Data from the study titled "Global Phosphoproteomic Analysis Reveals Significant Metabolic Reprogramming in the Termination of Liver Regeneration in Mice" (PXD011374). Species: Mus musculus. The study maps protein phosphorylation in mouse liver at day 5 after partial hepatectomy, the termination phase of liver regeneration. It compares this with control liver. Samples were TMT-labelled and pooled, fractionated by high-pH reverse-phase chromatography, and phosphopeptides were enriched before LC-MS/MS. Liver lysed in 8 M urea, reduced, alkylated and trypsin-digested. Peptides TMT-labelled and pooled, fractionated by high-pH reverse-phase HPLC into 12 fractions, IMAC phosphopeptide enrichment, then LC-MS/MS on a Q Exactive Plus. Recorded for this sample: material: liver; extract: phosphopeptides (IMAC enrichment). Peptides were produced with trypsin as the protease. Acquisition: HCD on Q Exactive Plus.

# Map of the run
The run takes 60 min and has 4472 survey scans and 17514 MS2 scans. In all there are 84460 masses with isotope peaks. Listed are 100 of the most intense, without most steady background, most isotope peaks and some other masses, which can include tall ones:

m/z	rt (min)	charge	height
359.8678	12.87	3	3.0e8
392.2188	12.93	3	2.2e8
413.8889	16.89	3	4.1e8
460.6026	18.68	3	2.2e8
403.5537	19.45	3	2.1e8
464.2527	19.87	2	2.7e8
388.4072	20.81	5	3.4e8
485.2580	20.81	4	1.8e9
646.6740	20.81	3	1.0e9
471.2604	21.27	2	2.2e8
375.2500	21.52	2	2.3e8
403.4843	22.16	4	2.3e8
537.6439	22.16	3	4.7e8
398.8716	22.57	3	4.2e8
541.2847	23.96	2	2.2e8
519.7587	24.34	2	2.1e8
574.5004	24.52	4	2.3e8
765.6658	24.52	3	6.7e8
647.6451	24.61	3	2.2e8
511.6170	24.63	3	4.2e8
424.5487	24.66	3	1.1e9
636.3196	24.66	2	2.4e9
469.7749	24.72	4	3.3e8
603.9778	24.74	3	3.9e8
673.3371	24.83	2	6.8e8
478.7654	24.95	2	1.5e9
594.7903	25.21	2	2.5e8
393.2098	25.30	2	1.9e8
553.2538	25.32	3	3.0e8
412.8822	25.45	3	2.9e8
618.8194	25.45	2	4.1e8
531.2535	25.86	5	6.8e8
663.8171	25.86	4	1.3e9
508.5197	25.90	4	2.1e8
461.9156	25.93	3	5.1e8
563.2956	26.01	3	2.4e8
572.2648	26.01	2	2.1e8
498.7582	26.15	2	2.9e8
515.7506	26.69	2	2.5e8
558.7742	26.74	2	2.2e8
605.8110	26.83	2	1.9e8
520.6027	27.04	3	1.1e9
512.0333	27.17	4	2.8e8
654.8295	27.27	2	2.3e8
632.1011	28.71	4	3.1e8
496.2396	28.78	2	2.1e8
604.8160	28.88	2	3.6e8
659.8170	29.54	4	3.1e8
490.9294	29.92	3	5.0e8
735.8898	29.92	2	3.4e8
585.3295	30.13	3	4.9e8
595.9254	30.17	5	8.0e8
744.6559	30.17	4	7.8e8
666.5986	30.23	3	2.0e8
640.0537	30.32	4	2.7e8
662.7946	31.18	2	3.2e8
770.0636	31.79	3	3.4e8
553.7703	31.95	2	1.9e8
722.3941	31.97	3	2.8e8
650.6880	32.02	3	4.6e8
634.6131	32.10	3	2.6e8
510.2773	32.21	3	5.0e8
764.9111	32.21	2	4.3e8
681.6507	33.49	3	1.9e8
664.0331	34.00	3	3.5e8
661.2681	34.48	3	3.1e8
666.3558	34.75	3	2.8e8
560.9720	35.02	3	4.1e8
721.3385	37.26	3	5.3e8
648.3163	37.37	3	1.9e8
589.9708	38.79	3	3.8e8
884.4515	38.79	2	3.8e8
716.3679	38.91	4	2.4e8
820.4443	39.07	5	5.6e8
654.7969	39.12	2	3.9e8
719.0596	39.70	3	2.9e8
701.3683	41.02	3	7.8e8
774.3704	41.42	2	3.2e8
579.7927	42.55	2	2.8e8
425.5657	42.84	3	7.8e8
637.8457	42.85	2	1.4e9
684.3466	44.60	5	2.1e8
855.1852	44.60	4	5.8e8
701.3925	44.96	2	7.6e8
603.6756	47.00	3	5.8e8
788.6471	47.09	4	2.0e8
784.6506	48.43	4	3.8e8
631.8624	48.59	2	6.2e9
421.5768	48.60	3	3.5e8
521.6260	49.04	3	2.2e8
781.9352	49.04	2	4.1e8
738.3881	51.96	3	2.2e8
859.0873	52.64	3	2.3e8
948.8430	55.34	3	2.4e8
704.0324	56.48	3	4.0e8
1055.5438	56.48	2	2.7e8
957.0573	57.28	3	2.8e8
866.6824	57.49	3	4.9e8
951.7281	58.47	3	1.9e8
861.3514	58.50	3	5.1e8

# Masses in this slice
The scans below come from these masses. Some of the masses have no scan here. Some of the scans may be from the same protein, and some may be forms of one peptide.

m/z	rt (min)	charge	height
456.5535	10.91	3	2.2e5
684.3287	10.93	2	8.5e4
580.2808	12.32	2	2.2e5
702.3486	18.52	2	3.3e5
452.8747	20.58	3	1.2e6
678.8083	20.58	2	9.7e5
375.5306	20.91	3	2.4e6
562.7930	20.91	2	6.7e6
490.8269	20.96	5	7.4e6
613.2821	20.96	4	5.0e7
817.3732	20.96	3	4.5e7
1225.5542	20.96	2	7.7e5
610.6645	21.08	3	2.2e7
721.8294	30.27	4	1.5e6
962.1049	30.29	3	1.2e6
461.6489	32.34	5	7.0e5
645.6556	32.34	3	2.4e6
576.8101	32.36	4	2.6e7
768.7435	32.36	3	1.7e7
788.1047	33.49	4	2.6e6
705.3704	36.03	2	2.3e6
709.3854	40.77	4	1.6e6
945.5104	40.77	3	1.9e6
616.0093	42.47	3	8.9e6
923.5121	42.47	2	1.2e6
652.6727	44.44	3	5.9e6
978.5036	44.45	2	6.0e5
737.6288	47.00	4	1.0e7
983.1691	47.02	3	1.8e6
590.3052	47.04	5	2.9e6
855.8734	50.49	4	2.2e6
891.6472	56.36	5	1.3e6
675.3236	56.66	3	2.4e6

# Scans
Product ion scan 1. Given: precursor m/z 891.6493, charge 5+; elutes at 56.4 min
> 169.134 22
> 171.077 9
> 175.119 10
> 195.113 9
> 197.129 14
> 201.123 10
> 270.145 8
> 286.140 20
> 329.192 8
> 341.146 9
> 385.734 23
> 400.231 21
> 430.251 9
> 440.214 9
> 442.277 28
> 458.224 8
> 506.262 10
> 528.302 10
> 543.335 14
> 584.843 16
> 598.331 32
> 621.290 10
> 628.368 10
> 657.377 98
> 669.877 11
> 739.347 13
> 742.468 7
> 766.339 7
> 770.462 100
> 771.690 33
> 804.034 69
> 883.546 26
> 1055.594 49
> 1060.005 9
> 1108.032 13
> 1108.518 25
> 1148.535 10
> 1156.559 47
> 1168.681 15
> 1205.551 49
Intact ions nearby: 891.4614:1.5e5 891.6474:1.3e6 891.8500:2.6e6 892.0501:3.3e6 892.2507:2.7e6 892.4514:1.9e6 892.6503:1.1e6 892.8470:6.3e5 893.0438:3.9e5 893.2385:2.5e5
Best match: [TMT6plex]-IAQDLINSIDQTGELLAMFEDNELDDVK[TMT6plex]QERM[Oxidation]ER with an M+1 precursor
Probability: 25%
Also possible: [TMT6plex]-IAQDLINSIDQTGELLAM[Oxidation]FEDNELDDVK[TMT6plex]QERMER with an M+1 precursor (20%); [TMT6plex]-IAQDLINSIDQTGELLAM[Oxidation]FEDN[Deamidated]ELDDVK[TMT6plex]QERMER (5%); anything else (50%)
Protein: SPT3, SAGA and STAGA complex component (Supt3, B0QZW4), if the peptide is right
Explained peaks (best match): 770.46 = b_5, 657.38 = b_4, 883.55 = b_6, 175.12 = y_1, 458.22 = internal-IDQT, 742.47 = a_5

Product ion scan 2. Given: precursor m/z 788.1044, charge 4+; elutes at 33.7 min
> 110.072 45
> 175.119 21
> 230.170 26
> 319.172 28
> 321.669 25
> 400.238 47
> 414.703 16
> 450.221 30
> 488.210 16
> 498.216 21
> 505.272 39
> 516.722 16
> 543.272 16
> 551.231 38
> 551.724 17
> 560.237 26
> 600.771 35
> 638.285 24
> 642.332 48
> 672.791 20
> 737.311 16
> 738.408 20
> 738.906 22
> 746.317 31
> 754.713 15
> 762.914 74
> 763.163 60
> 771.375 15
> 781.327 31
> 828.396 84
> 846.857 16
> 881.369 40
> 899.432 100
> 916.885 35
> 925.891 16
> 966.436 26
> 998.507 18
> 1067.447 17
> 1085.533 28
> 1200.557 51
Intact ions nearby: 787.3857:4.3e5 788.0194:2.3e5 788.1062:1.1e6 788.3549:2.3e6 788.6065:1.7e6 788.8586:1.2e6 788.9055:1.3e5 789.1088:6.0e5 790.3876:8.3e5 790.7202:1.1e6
Best match: [TMT6plex]-TS[Phospho]PADHGGSVGSESGGSAVDSVAGEHSVSGR
Probability: 65%
Also possible: [TMT6plex]-T[Phospho]SPADHGGSVGSESGGSAVDSVAGEHSVSGR (35%)
Too few site-determining ions to place the modification firmly.
Protein: E3 ubiquitin-protein ligase UBR4 (Ubr4, A2AN08)
Explained peaks (best match): 899.43 = y_9, 828.40 = y_8, 1200.56 = y_12, 642.33 = y_6, 400.24 = b_2-H3PO4, 110.07 = imm(H), 881.37 = b_17-H2O++, 505.27 = y_5, 551.23 = b_9-H2O++, 916.89 = b_18-H2O++, 600.77 = b_10-H2O++, 781.33 = b_5, 746.32 = b_13++, 450.22 = y_9++, 319.17 = y_3, 1085.53 = y_11, 966.44 = y_21++, 230.17 = tag ion, 560.24 = b_9++, 321.67 = y_6++, 638.29 = b_11++, 498.22 = b_2, 175.12 = y_1, 672.79 = b_12-H2O++, 998.51 = y_10, 1067.45 = b_21-H2O++, 846.86 = b_16++, 737.31 = b_13-H2O++, 543.27 = y_11++, 516.72 = b_8++, 414.70 = y_8++, 488.21 = b_7++, 925.89 = b_18++, 771.38 = y_7

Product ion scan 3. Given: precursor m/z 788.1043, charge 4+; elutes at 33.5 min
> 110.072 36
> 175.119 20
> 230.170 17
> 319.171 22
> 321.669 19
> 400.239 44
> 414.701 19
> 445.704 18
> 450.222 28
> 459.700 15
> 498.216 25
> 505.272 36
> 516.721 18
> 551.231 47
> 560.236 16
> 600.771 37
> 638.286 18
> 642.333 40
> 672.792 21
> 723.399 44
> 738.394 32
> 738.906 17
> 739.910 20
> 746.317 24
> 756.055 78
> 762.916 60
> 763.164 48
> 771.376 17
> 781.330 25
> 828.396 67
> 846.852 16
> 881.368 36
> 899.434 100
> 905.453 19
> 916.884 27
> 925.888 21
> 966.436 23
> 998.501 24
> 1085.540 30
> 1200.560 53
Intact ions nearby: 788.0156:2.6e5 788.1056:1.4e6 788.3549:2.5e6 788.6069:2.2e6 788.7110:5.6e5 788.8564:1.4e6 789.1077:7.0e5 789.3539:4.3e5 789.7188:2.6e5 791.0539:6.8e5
Best match: [TMT6plex]-TS[Phospho]PADHGGSVGSESGGSAVDSVAGEHSVSGR
Probability: 75%
Also possible: [TMT6plex]-T[Phospho]SPADHGGSVGSESGGSAVDSVAGEHSVSGR (25%)
Too few site-determining ions to place the modification firmly.
Protein: E3 ubiquitin-protein ligase UBR4 (Ubr4, A2AN08)
Explained peaks (best match): 899.43 = y_9, 828.40 = y_8, 1200.56 = y_12, 551.23 = b_9-H2O++, 400.24 = b_2-H3PO4, 642.33 = y_6, 600.77 = b_10-H2O++, 505.27 = y_5, 881.37 = b_17-H2O++, 110.07 = imm(H), 1085.54 = y_11, 450.22 = y_9++, 916.88 = b_18-H2O++, 498.22 = b_2, 781.33 = b_5, 746.32 = b_13++, 998.50 = y_10, 966.44 = y_21++, 319.17 = y_3, 925.89 = b_18++, 672.79 = b_12-H2O++, 175.12 = y_1, 321.67 = y_6++, 414.70 = y_8++, 638.29 = b_11++, 516.72 = b_8++, 230.17 = tag ion, 771.38 = y_7, 560.24 = b_9++, 846.85 = b_16++, 459.70 = b_6++

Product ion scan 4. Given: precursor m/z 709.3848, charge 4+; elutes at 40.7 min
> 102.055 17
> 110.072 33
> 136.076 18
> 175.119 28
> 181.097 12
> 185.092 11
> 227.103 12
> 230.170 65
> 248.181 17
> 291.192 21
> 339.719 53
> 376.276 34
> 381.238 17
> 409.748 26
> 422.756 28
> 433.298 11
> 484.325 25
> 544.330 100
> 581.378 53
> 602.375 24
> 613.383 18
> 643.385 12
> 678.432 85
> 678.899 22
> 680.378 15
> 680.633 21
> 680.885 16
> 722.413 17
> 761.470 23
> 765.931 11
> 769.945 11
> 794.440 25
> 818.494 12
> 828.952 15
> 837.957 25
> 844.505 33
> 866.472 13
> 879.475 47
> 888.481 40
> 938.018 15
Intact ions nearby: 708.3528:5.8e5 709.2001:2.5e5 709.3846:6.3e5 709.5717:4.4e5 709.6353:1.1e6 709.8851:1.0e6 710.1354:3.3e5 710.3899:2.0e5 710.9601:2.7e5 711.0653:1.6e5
Best match: [TMT6plex]-EATAQK[TMT6plex]PTASSGSTVTT[Phospho]PPPLVR
Probability: 98%
Protein: Transcriptional repressor p66 alpha (Gatad2a, Q8CHY6)
Explained peaks: 544.33 = b_6++, 678.43 = y_6, 230.17 = tag ion, 339.72 = y_6++, 581.38 = y_5, 879.48 = b_14-H2O++, 888.48 = b_14++, 175.12 = y_1, 837.96 = b_13++, 484.33 = y_4, 794.44 = b_12++, 761.47 = y_7-H3PO4, 678.90 = b_9++, 291.19 = y_5++, 722.41 = b_10++, 102.06 = imm(E), 381.24 = y_7-H3PO4++, 938.02 = b_15++, 828.95 = b_13-H2O++, 643.39 = b_8++, 765.93 = b_11++

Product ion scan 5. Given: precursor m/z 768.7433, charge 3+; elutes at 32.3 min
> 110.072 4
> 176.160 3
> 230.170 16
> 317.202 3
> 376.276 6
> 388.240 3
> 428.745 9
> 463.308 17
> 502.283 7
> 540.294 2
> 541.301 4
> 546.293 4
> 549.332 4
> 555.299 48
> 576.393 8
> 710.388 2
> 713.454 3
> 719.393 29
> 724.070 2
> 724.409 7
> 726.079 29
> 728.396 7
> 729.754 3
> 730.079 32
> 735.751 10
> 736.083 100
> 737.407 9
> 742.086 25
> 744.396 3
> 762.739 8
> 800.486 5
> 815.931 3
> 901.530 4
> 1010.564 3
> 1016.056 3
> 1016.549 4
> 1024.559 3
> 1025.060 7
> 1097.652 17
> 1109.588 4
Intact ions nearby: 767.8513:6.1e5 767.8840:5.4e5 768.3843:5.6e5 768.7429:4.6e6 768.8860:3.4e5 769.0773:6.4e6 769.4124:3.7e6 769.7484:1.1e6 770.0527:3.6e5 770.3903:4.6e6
Best match: [TMT6plex]-SANPTRPSS[Phospho]PVTSHISK[TMT6plex]
Probability: 98%
Protein: Ubiquitin carboxyl-terminal hydrolase BAP1 (Bap1, Q99PU7)
Explained peaks: 736.08 = precursor-H3PO4+++, 555.30 = b_9-H3PO4++, 463.31 = y_2, 1097.65 = y_8, 230.17 = tag ion, 428.75 = b_6++, 576.39 = y_3, 762.74 = precursor-H2O+++, 502.28 = b_3, 376.28 = y_1, 800.49 = y_5, 901.53 = y_6, 110.07 = imm(H), 1109.59 = b_9-H3PO4, 549.33 = y_8++, 713.45 = y_4, 388.24 = b_2, 317.20 = b_1, 815.93 = b_14-H3PO4++

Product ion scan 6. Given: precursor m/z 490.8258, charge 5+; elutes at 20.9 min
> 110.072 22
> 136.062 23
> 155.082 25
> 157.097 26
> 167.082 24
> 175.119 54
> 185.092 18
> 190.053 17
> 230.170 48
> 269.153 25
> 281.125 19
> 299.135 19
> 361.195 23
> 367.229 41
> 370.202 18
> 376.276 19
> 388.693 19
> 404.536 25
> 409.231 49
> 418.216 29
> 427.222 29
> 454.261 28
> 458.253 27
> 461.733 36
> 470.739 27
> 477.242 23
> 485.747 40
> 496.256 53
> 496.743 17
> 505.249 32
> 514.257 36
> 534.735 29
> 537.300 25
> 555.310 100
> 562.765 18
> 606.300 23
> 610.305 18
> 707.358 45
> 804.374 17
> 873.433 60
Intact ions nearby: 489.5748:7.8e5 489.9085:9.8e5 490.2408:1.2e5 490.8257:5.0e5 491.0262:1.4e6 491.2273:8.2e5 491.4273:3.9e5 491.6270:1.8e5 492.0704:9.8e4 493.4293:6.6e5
Best match: [TMT6plex]-HSTPSNSSNPSGPPS[Phospho]PNSPHR
Probability: 99%
Protein: Serine/threonine-protein kinase MRCK beta (Cdc42bpb, Q7TT50)
Explained peaks: 555.31 = b_3, 873.43 = y_8-H3PO4, 175.12 = y_1, 409.23 = y_3, 230.17 = tag ion, 707.36 = y_6, 367.23 = b_1, 485.75 = y_9-H3PO4++, 514.26 = b_8++, 461.73 = b_7-H2O++, 505.25 = b_8-H2O++, 427.22 = b_6++, 418.22 = b_6-H2O++, 534.74 = y_9++, 454.26 = b_2, 470.74 = b_7++, 157.10 = internal-PS-CO, 155.08 = internal-GP, 537.30 = b_3-H2O, 269.15 = b_3-H2O++, 167.08 = internal-PS-H2O, 361.20 = b_5-H2O++, 606.30 = y_12-H3PO4++, 110.07 = imm(H), 281.13 = internal-PSN-H2O, 388.69 = y_7-H3PO4++, 299.14 = internal-PSN, 562.77 = b_9-NH3++, 610.31 = y_5, 370.20 = b_5++, 185.09 = internal-PS

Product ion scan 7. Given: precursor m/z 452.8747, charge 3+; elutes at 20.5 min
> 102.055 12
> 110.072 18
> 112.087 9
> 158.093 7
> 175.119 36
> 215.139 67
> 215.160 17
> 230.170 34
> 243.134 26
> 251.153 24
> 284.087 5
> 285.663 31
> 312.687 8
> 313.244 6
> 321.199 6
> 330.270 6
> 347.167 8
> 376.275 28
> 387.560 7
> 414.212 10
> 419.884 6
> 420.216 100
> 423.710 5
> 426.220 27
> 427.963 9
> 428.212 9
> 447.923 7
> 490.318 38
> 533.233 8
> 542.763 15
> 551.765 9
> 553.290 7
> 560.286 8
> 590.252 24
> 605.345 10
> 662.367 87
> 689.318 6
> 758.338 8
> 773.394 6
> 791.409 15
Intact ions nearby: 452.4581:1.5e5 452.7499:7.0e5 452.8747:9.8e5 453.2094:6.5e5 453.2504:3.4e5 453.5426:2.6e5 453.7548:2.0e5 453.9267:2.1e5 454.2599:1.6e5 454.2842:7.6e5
Best match: [TMT6plex]-RDS[Phospho]VGGEGDR
Probability: 99%
Protein: Acetyl-coenzyme A transporter 1 (Slc33a1, Q99J27)
Explained peaks: 420.22 = precursor-H3PO4+++, 175.12 = y_1, 230.17 = tag ion, 285.66 = b_3-H3PO4++, 590.25 = y_6, 251.15 = b_2++, 542.76 = b_9-H3PO4++, 102.06 = imm(E), 112.09 = imm(R-NH3), 347.17 = y_3, 533.23 = y_5, 758.34 = y_8-H3PO4, 158.09 = y_1-NH3, 689.32 = y_7

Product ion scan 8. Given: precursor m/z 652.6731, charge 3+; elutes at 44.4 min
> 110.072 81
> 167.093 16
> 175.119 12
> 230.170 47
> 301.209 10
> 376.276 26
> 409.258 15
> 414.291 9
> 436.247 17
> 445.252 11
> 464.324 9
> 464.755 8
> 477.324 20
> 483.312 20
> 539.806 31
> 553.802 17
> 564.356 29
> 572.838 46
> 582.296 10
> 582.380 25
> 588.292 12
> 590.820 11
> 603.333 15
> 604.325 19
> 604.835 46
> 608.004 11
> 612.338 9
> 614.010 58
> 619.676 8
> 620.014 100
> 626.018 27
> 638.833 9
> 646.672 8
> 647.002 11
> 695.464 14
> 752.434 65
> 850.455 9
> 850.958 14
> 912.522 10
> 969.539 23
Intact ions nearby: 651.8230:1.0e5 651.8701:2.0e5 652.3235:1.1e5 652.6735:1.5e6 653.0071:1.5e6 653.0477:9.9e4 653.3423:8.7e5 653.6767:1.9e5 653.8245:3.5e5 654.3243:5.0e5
Best match: [TMT6plex]-ALS[Phospho]VLGC[Carbamidomethyl]GHTSSTK[TMT6plex]
Probability: 99%
Protein: E3 ubiquitin-protein ligase UBR4 (Ubr4, A2AN08)
Explained peaks: 620.01 = precursor-H3PO4+++, 110.07 = imm(H), 752.43 = y_5, 230.17 = tag ion, 564.36 = y_3, 376.28 = y_1, 582.38 = b_4-H3PO4, 969.54 = b_8-H3PO4, 483.31 = b_3-H3PO4, 477.32 = y_2, 604.33 = b_10-H3PO4++, 553.80 = b_9-H3PO4++, 436.25 = y_6-H2O++, 695.46 = b_5-H3PO4, 647.00 = precursor-NH3+++, 445.25 = y_6++, 912.52 = b_7-H3PO4, 301.21 = b_1, 582.30 = y_9++, 414.29 = b_2, 850.46 = b_6, 638.83 = y_10++, 646.67 = precursor-H2O+++, 464.76 = y_7-H2O++

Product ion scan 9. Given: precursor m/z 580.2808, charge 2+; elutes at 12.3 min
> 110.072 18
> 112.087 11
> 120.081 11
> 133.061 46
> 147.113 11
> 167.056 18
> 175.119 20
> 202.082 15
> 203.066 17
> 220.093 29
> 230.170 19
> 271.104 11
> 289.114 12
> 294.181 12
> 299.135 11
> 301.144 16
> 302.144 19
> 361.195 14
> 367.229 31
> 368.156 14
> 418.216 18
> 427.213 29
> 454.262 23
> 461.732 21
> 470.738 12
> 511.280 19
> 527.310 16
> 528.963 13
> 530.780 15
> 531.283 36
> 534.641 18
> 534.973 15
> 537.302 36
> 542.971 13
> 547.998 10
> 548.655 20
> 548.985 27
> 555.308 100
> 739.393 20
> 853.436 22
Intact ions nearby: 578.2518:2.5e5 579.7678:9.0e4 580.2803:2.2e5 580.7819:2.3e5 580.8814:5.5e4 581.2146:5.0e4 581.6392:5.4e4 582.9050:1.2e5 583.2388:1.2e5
Compared with scan 6, the neutral mass is about 1290.55 Da lighter. Recurring here: scan 6's b_1, b_2, b_3 and b_7++.
Best match: [TMT6plex]-HSTPSNSSN
Probability: 99%
Protein: Serine/threonine-protein kinase MRCK beta (Cdc42bpb, Q7TT50)
Explained peaks: 555.31 = b_3, 133.06 = y_1, 537.30 = b_3-H2O, 367.23 = b_1, 220.09 = y_2, 454.26 = b_2, 853.44 = b_6, 461.73 = b_7-H2O++, 739.39 = b_5, 230.17 = tag ion, 418.22 = b_6-H2O++, 110.07 = imm(H), 203.07 = y_2-NH3, 527.31 = a_3, 202.08 = y_2-H2O, 361.20 = b_5-H2O++, 289.11 = y_3-H2O, 470.74 = b_7++, 299.14 = internal-PSN

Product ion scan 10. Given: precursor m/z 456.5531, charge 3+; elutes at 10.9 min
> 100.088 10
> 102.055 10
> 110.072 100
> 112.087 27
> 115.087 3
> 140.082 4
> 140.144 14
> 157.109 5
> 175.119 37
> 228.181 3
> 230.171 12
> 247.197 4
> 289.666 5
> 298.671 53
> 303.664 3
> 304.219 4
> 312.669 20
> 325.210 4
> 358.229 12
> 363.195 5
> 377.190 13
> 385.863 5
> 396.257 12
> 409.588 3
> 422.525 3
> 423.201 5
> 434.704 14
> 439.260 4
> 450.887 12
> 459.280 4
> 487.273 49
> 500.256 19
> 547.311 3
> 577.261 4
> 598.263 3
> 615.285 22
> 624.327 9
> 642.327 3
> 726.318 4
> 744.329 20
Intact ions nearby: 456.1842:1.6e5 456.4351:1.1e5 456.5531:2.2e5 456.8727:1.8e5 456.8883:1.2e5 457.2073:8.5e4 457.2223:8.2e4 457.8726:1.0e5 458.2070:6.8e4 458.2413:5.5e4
Best match: [TMT6plex]-QEHEDSTHR
Probability: 90%
Protein: Serine/threonine-protein kinase MRCK beta (Cdc42bpb, Q7TT50)
Explained peaks: 110.07 = imm(H), 487.27 = b_2, 175.12 = y_1, 112.09 = imm(R-NH3), 615.29 = y_5, 744.33 = y_6, 312.67 = b_3++, 500.26 = y_4, 434.70 = b_5++, 377.19 = b_4++, 230.17 = tag ion, 358.23 = b_1, 102.06 = imm(E), 624.33 = b_3, 157.11 = y_1-H2O, 726.32 = y_6-H2O, 459.28 = a_2, 598.26 = y_5-NH3, 303.66 = b_3-H2O++

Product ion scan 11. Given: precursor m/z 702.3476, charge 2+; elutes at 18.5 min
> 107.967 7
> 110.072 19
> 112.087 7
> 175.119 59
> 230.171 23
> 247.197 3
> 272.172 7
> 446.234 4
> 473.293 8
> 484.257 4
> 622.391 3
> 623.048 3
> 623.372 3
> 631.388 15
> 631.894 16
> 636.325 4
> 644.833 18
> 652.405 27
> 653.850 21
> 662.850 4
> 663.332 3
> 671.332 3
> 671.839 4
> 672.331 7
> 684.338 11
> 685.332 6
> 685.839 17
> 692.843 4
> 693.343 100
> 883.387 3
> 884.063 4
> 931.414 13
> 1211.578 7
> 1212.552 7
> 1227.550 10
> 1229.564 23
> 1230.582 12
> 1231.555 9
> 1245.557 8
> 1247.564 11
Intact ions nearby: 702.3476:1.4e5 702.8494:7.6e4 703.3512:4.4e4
Best match: unassigned

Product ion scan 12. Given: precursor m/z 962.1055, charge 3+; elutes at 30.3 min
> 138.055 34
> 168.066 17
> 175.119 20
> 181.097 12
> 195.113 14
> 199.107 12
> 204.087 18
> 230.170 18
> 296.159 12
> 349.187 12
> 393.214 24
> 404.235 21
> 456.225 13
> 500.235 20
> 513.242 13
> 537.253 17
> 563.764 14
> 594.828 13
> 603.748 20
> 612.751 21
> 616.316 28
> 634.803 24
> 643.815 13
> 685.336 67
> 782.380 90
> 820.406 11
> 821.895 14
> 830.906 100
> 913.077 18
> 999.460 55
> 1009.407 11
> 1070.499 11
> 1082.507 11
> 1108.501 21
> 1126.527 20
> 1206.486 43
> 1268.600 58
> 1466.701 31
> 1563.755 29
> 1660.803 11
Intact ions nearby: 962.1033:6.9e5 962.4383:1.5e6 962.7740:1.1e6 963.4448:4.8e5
Best match: [TMT6plex]-SSPDS[Phospho]PENTPPPTPTAPSSGSQHSGR
Probability: 90%
Protein: SPT3, SAGA and STAGA complex component (Supt3, B0QZW4)
Explained peaks: 830.91 = y_17++, 782.38 = y_16++, 1268.60 = y_13, 999.46 = y_10, 1206.49 = b_9-H2O, 1466.70 = y_15, 1563.76 = y_16, 616.32 = b_4, 393.21 = internal-TPPP, 634.80 = y_13++, 404.24 = b_2, 500.24 = y_10++, 175.12 = y_1, 1126.53 = b_9-H3PO4, 230.17 = tag ion, 195.11 = internal-PP, 821.90 = y_17-H2O++, 181.10 = internal-TP-H2O, 296.16 = internal-TPP, 199.11 = internal-TP, 1009.41 = b_7, 1070.50 = y_11, 1660.80 = y_17

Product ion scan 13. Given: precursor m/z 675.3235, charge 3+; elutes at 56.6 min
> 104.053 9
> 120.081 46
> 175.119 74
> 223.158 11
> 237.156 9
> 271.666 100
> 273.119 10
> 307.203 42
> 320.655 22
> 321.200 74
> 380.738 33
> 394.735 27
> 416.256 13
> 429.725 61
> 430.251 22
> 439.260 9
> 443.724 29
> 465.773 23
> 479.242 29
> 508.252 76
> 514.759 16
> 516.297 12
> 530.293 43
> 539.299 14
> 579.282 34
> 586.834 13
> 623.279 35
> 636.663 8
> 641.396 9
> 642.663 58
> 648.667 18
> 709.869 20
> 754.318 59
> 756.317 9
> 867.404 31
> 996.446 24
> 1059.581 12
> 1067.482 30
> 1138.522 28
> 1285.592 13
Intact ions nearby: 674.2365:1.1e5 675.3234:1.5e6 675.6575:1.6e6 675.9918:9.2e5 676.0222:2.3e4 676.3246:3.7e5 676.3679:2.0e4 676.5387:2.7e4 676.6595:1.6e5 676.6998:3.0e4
Best match: [TMT6plex]-RSS[Phospho]VFAAEIMDAFDR
Probability: 90%
Also possible: [TMT6plex]-RS[Phospho]SVFAAEIMDAFDR (10%)
Too few site-determining ions to place the modification firmly.
Protein: Bcl-2-related ovarian killer protein (Bok, O35425)
Explained peaks (best match): 271.67 = b_3-H3PO4++, 508.25 = y_4, 321.20 = b_4-H3PO4++, 175.12 = y_1, 754.32 = y_6, 642.66 = precursor-H3PO4+++, 120.08 = imm(F), 530.29 = b_8-H3PO4++, 623.28 = y_5, 579.28 = b_8++, 867.40 = y_7, 1067.48 = y_9, 443.72 = b_5++, 479.24 = b_6++, 1138.52 = y_10, 394.74 = b_5-H3PO4++, 996.45 = y_8, 465.77 = b_7-H3PO4++, 430.25 = b_6-H3PO4++, 320.66 = b_3++, 709.87 = b_11-H3PO4++, 514.76 = b_7++, 1285.59 = y_11, 586.83 = b_9-H3PO4++, 1059.58 = b_8-H3PO4, 273.12 = y_2-NH3, 104.05 = imm(M), 237.16 = b_2++, 641.40 = b_4-H3PO4

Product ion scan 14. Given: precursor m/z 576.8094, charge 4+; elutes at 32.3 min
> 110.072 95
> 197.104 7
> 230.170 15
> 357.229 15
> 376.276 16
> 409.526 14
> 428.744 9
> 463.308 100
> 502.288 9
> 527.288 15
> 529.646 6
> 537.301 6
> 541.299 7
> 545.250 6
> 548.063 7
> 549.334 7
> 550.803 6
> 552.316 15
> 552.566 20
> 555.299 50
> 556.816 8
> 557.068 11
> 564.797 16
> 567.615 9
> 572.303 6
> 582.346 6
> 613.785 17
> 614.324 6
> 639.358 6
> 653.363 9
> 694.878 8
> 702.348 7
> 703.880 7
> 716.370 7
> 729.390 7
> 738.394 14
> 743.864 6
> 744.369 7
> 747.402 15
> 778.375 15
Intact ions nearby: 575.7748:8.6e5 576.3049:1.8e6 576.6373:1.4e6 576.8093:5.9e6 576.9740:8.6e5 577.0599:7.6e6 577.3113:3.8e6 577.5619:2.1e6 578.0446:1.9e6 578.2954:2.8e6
Same neutral mass as scan 5, in a different charge state and at about the same time. The peaks in common include that scan's b_3, b_6++, y_1, y_2 and y_8++.
Best match: [TMT6plex]-SANPTRPSS[Phospho]PVTSHISK[TMT6plex]
Probability: 85%
Also possible: [TMT6plex]-SANPTRPS[Phospho]SPVTSHISK[TMT6plex] (10%)
Too few site-determining ions to place the modification firmly.
Protein: Ubiquitin carboxyl-terminal hydrolase BAP1 (Bap1, Q99PU7)
Explained peaks (best match): 463.31 = y_2, 110.07 = imm(H), 555.30 = b_9-H3PO4++, 552.57 = precursor-H3PO4++++ isotope, 376.28 = y_1, 747.40 = b_13-H3PO4++, 357.23 = y_4++, 552.32 = precursor-H3PO4++++, 230.17 = tag ion, 502.29 = b_3, 653.36 = b_11-H3PO4++, 428.74 = b_6++, 549.33 = y_8++, 703.88 = b_12-H3PO4++, 744.37 = b_12-H2O++ isotope, 702.35 = b_11++, 743.86 = b_12-H2O++, 572.30 = precursor-H2O++++

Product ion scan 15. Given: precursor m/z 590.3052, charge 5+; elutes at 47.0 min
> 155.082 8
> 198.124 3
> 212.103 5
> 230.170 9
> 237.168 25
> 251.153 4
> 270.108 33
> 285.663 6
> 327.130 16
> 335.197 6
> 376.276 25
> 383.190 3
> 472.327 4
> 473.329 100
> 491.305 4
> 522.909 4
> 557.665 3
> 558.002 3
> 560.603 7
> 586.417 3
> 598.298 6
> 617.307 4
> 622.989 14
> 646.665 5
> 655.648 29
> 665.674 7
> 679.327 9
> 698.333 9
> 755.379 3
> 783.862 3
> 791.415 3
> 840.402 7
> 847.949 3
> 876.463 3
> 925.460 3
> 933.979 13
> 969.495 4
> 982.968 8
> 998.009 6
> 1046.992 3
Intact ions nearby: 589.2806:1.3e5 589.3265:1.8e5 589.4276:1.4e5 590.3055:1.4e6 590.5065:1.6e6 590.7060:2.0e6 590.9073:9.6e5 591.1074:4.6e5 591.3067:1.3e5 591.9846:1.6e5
Best match: [TMT6plex]-RDS[Phospho]VGGEGDREVLLGDAGPGDLPK[TMT6plex]
Probability: 99%
Protein: Acetyl-coenzyme A transporter 1 (Slc33a1, Q99J27)
Explained peaks: 473.33 = y_2, 270.11 = internal-PGD, 655.65 = b_16+++, 376.28 = y_1, 237.17 = y_2++, 327.13 = internal-GPGD, 933.98 = b_16-H3PO4++, 230.17 = tag ion, 698.33 = b_18+++, 679.33 = b_17+++, 155.08 = internal-GP, 982.97 = b_16++, 560.60 = b_13+++, 840.40 = b_13++, 598.30 = b_14+++, 998.01 = b_18-H3PO4++, 335.20 = b_4-H3PO4++, 285.66 = b_3-H3PO4++, 212.10 = internal-GPG, 617.31 = b_15+++, 522.91 = b_12+++, 969.50 = b_8-H3PO4, 251.15 = b_2++, 783.86 = b_12++, 1046.99 = b_18++, 925.46 = b_15++, 791.42 = b_13-H3PO4++, 847.95 = b_14-H3PO4++, 876.46 = b_15-H3PO4++, 383.19 = internal-PGDL, 586.42 = y_3

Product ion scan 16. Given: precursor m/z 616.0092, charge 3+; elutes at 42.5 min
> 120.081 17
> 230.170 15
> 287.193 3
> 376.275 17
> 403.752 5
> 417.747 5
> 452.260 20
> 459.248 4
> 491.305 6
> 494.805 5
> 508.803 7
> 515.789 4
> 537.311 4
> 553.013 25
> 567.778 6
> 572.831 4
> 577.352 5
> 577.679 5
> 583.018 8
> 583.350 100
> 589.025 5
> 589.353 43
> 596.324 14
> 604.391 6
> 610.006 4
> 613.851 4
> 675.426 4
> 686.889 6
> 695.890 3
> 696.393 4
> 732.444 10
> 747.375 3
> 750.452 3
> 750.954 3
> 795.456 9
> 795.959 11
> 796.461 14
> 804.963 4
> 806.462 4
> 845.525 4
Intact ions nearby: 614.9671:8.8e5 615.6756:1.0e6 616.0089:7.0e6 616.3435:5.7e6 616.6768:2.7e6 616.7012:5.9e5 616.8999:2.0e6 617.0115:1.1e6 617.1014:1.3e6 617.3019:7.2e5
Best match: [TMT6plex]-K[TMT6plex]SC[Carbamidomethyl]S[Phospho]LGALDK[TMT6plex]
Probability: 95%
Protein: Pleckstrin homology domain-containing family M member 1 (Plekhm1, Q7TSI1)
Explained peaks: 583.35 = precursor-H3PO4+++, 452.26 = b_4-H3PO4++, 376.28 = y_1, 230.17 = tag ion, 732.44 = y_5, 508.80 = b_5-H3PO4++, 491.31 = y_2, 686.89 = b_9-H3PO4++, 604.39 = y_3, 417.75 = b_3++, 572.83 = b_7-H3PO4++, 537.31 = b_6-H3PO4++, 845.53 = y_6, 675.43 = y_4, 610.01 = precursor-H2O+++

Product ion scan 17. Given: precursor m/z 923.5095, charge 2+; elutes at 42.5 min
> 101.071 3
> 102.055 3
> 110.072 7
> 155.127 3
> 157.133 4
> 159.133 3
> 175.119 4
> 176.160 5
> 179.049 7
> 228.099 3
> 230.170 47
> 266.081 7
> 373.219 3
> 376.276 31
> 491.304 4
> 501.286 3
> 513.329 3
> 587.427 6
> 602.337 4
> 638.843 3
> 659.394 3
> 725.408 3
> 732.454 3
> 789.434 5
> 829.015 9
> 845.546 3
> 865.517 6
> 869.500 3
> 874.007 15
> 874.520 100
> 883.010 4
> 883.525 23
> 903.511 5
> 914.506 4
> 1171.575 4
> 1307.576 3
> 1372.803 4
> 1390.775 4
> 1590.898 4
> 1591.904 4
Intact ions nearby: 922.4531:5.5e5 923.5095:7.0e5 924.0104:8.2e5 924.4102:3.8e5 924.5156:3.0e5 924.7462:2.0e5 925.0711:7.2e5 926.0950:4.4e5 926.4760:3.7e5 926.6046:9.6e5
Same neutral mass as scan 16, in a different charge state and at about the same time. The peaks in common include that scan's y_1, y_2 and y_5.
Best match: [TMT6plex]-K[TMT6plex]SC[Carbamidomethyl]S[Phospho]LGALDK[TMT6plex]
Probability: 60%
Also possible: [TMT6plex]-K[TMT6plex]S[Phospho]C[Carbamidomethyl]SLGALDK[TMT6plex] (40%)
Too few site-determining ions to place the modification firmly.
Protein: Pleckstrin homology domain-containing family M member 1 (Plekhm1, Q7TSI1)
Explained peaks (best match): 874.52 = precursor-H3PO4++, 230.17 = tag ion, 376.28 = y_1, 587.43 = b_1, 903.51 = b_4-H3PO4, 914.51 = precursor-H2O++, 491.30 = y_2, 1171.58 = b_6, 845.55 = y_6, 732.45 = y_5

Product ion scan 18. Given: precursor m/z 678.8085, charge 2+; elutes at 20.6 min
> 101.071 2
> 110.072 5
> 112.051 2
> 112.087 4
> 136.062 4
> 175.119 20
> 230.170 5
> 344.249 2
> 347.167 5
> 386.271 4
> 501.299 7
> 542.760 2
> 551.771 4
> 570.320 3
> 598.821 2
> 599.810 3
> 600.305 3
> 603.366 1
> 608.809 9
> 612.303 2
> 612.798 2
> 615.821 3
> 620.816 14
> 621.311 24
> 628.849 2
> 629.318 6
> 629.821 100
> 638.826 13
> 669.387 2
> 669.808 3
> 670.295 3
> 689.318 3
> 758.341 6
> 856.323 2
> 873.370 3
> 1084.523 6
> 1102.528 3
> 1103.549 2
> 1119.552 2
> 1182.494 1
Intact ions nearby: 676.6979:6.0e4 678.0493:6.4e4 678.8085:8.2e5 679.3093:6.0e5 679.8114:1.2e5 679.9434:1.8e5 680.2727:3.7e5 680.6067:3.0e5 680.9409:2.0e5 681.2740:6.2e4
The same neutral mass as scan 7, at another charge and at about the same time. Recurring here: scan 7's y_1, y_3 and y_7.
Best match: [TMT6plex]-RDS[Phospho]VGGEGDR
Probability: 99%
Protein: Acetyl-coenzyme A transporter 1 (Slc33a1, Q99J27)
Explained peaks: 629.82 = precursor-H3PO4++, 175.12 = y_1, 501.30 = b_2, 758.34 = y_8-H3PO4, 1084.52 = b_9-H3PO4, 347.17 = y_3, 230.17 = tag ion, 112.09 = imm(R-NH3), 386.27 = b_1, 689.32 = y_7, 670.30 = precursor-NH3++, 873.37 = y_9-H3PO4, 570.32 = b_3-H3PO4, 669.81 = precursor-H2O++, 856.32 = y_8, 542.76 = b_9-H3PO4++, 669.39 = b_4-H3PO4, 1182.49 = b_9

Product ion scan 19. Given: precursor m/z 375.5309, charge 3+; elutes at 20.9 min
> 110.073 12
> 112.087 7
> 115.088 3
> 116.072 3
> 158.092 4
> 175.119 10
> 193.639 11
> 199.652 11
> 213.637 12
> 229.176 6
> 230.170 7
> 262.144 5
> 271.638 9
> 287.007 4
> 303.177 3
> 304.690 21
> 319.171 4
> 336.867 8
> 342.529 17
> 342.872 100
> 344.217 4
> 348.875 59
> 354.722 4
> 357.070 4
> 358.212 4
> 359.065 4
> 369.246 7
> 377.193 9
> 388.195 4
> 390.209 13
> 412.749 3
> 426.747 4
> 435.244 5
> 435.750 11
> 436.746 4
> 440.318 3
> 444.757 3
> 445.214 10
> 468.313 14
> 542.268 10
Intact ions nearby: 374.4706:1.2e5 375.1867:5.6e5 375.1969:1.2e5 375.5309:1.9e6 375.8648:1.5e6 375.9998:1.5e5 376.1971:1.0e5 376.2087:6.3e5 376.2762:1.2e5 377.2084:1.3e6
Best match: [TMT6plex]-RVPGS[Phospho]SGR
Probability: 98%
Protein: Serine/threonine-protein kinase OSR1 (Oxsr1, Q6P9R2)
Explained peaks: 342.87 = precursor-H3PO4+++, 468.31 = b_2-NH3, 193.64 = b_1++, 445.21 = y_5-H3PO4, 175.12 = y_1, 542.27 = y_6-H3PO4, 271.64 = y_6-H3PO4++, 112.09 = imm(R-NH3), 230.17 = tag ion, 158.09 = y_1-NH3, 319.17 = y_3, 354.72 = b_5-H3PO4++, 426.75 = b_7-H3PO4++, 388.20 = y_4-H3PO4

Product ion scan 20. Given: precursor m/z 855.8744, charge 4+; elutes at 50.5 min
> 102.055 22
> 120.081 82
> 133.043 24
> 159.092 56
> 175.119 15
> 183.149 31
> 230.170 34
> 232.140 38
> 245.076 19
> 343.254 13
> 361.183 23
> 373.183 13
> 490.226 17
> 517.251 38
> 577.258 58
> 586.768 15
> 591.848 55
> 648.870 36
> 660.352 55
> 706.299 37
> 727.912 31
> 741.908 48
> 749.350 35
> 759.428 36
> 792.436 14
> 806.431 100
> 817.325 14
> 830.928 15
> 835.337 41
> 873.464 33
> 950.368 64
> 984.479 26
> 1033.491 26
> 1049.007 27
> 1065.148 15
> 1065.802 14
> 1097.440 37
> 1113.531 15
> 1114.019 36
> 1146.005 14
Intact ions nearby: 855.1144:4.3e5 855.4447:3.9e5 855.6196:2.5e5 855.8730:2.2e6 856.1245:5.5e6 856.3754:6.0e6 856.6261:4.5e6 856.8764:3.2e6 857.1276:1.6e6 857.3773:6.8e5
Best match: [TMT6plex]-LHK[TMT6plex]TEDGGWEWS[Phospho]DDEFDEESEEGR
Probability: 99%
Protein: Serine/threonine-protein kinase OSR1 (Oxsr1, Q6P9R2)
Explained peaks: 806.43 = b_10++, 120.08 = imm(F), 950.37 = y_8, 577.26 = y_5, 159.09 = imm(W), 591.85 = b_6++, 741.91 = b_9++, 835.34 = y_7, 232.14 = y_2, 706.30 = y_6, 1097.44 = y_9, 648.87 = b_8++, 230.17 = tag ion, 1049.01 = b_14-H3PO4++, 361.18 = y_3, 102.06 = imm(E), 245.08 = internal-ED, 490.23 = y_4, 175.12 = y_1, 1113.53 = b_15-H3PO4++, 817.33 = y_7-H2O, 343.25 = b_1

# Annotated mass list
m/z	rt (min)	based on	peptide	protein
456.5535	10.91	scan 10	[TMT6plex]-QEHEDSTHR	Cdc42bpb
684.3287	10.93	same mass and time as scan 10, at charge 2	[TMT6plex]-QEHEDSTHR	Cdc42bpb
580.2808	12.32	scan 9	[TMT6plex]-HSTPSNSSN	Cdc42bpb
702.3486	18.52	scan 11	unknown	-
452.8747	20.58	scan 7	[TMT6plex]-RDS[Phospho]VGGEGDR	Slc33a1
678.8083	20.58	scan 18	[TMT6plex]-RDS[Phospho]VGGEGDR	Slc33a1
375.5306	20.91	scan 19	[TMT6plex]-RVPGS[Phospho]SGR	Oxsr1
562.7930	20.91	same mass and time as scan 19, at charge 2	[TMT6plex]-RVPGS[Phospho]SGR	Oxsr1
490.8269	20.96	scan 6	[TMT6plex]-HSTPSNSSNPSGPPS[Phospho]PNSPHR	Cdc42bpb
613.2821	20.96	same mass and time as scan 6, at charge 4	[TMT6plex]-HSTPSNSSNPSGPPS[Phospho]PNSPHR	Cdc42bpb
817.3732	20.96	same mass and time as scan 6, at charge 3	[TMT6plex]-HSTPSNSSNPSGPPS[Phospho]PNSPHR	Cdc42bpb
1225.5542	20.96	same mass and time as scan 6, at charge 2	[TMT6plex]-HSTPSNSSNPSGPPS[Phospho]PNSPHR	Cdc42bpb
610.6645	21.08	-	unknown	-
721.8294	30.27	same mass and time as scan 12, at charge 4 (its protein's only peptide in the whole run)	[TMT6plex]-SSPDS[Phospho]PENTPPPTPTAPSSGSQHSGR	Supt3 (rests on one peptide)
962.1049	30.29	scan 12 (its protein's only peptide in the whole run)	[TMT6plex]-SSPDS[Phospho]PENTPPPTPTAPSSGSQHSGR	Supt3 (rests on one peptide)
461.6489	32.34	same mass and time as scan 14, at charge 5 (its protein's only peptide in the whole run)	[TMT6plex]-SANPTRPSS[Phospho]PVTSHISK[TMT6plex] (site uncertain)	Bap1 (rests on one peptide)
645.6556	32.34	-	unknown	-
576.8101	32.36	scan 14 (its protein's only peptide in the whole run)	[TMT6plex]-SANPTRPSS[Phospho]PVTSHISK[TMT6plex] (site uncertain)	Bap1 (rests on one peptide)
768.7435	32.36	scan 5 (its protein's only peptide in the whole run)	[TMT6plex]-SANPTRPSS[Phospho]PVTSHISK[TMT6plex]	Bap1 (rests on one peptide)
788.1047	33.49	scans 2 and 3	[TMT6plex]-TS[Phospho]PADHGGSVGSESGGSAVDSVAGEHSVSGR (site uncertain)	Ubr4
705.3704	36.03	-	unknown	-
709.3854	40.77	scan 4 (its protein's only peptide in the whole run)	[TMT6plex]-EATAQK[TMT6plex]PTASSGSTVTT[Phospho]PPPLVR	Gatad2a (rests on one peptide)
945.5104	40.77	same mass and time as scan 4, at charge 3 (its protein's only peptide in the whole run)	[TMT6plex]-EATAQK[TMT6plex]PTASSGSTVTT[Phospho]PPPLVR	Gatad2a (rests on one peptide)
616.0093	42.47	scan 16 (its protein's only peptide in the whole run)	[TMT6plex]-K[TMT6plex]SC[Carbamidomethyl]S[Phospho]LGALDK[TMT6plex]	Plekhm1 (rests on one peptide)
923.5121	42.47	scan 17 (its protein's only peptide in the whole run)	[TMT6plex]-K[TMT6plex]SC[Carbamidomethyl]S[Phospho]LGALDK[TMT6plex] (site uncertain)	Plekhm1 (rests on one peptide)
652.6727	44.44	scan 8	[TMT6plex]-ALS[Phospho]VLGC[Carbamidomethyl]GHTSSTK[TMT6plex]	Ubr4
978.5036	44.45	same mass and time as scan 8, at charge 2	[TMT6plex]-ALS[Phospho]VLGC[Carbamidomethyl]GHTSSTK[TMT6plex]	Ubr4
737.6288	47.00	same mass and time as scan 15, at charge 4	[TMT6plex]-RDS[Phospho]VGGEGDREVLLGDAGPGDLPK[TMT6plex]	Slc33a1
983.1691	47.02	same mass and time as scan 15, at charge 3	[TMT6plex]-RDS[Phospho]VGGEGDREVLLGDAGPGDLPK[TMT6plex]	Slc33a1
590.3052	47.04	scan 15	[TMT6plex]-RDS[Phospho]VGGEGDREVLLGDAGPGDLPK[TMT6plex]	Slc33a1
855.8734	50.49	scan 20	[TMT6plex]-LHK[TMT6plex]TEDGGWEWS[Phospho]DDEFDEESEEGR	Oxsr1
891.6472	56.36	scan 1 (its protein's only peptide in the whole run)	[TMT6plex]-IAQDLINSIDQTGELLAMFEDNELDDVK[TMT6plex]QERM[Oxidation]ER with an M+1 precursor (only a guess)	Supt3, if the peptide is right (rests on one peptide)
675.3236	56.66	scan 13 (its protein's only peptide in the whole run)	[TMT6plex]-RSS[Phospho]VFAAEIMDAFDR (site uncertain)	Bok (rests on one peptide)

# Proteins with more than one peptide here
- Scans 2, 3 and 8: 2 peptides of E3 ubiquitin-protein ligase UBR4 (Ubr4, A2AN08). These scans cover residues 2881-2911 and 3855-3868 of its 5180 residues.
- Scans 6, 9 and 10: 3 peptides of Serine/threonine-protein kinase MRCK beta (Cdc42bpb, Q7TT50). These scans cover residues 519-527 and 1678-1698 of its 1713 residues.
- Scans 7, 15 and 18: 2 peptides of Acetyl-coenzyme A transporter 1 (Slc33a1, Q99J27). These scans cover residues 40-63 of its 550 residues.
- Scans 19 and 20: 2 peptides of Serine/threonine-protein kinase OSR1 (Oxsr1, Q6P9R2). These scans cover residues 320-351 of its 527 residues.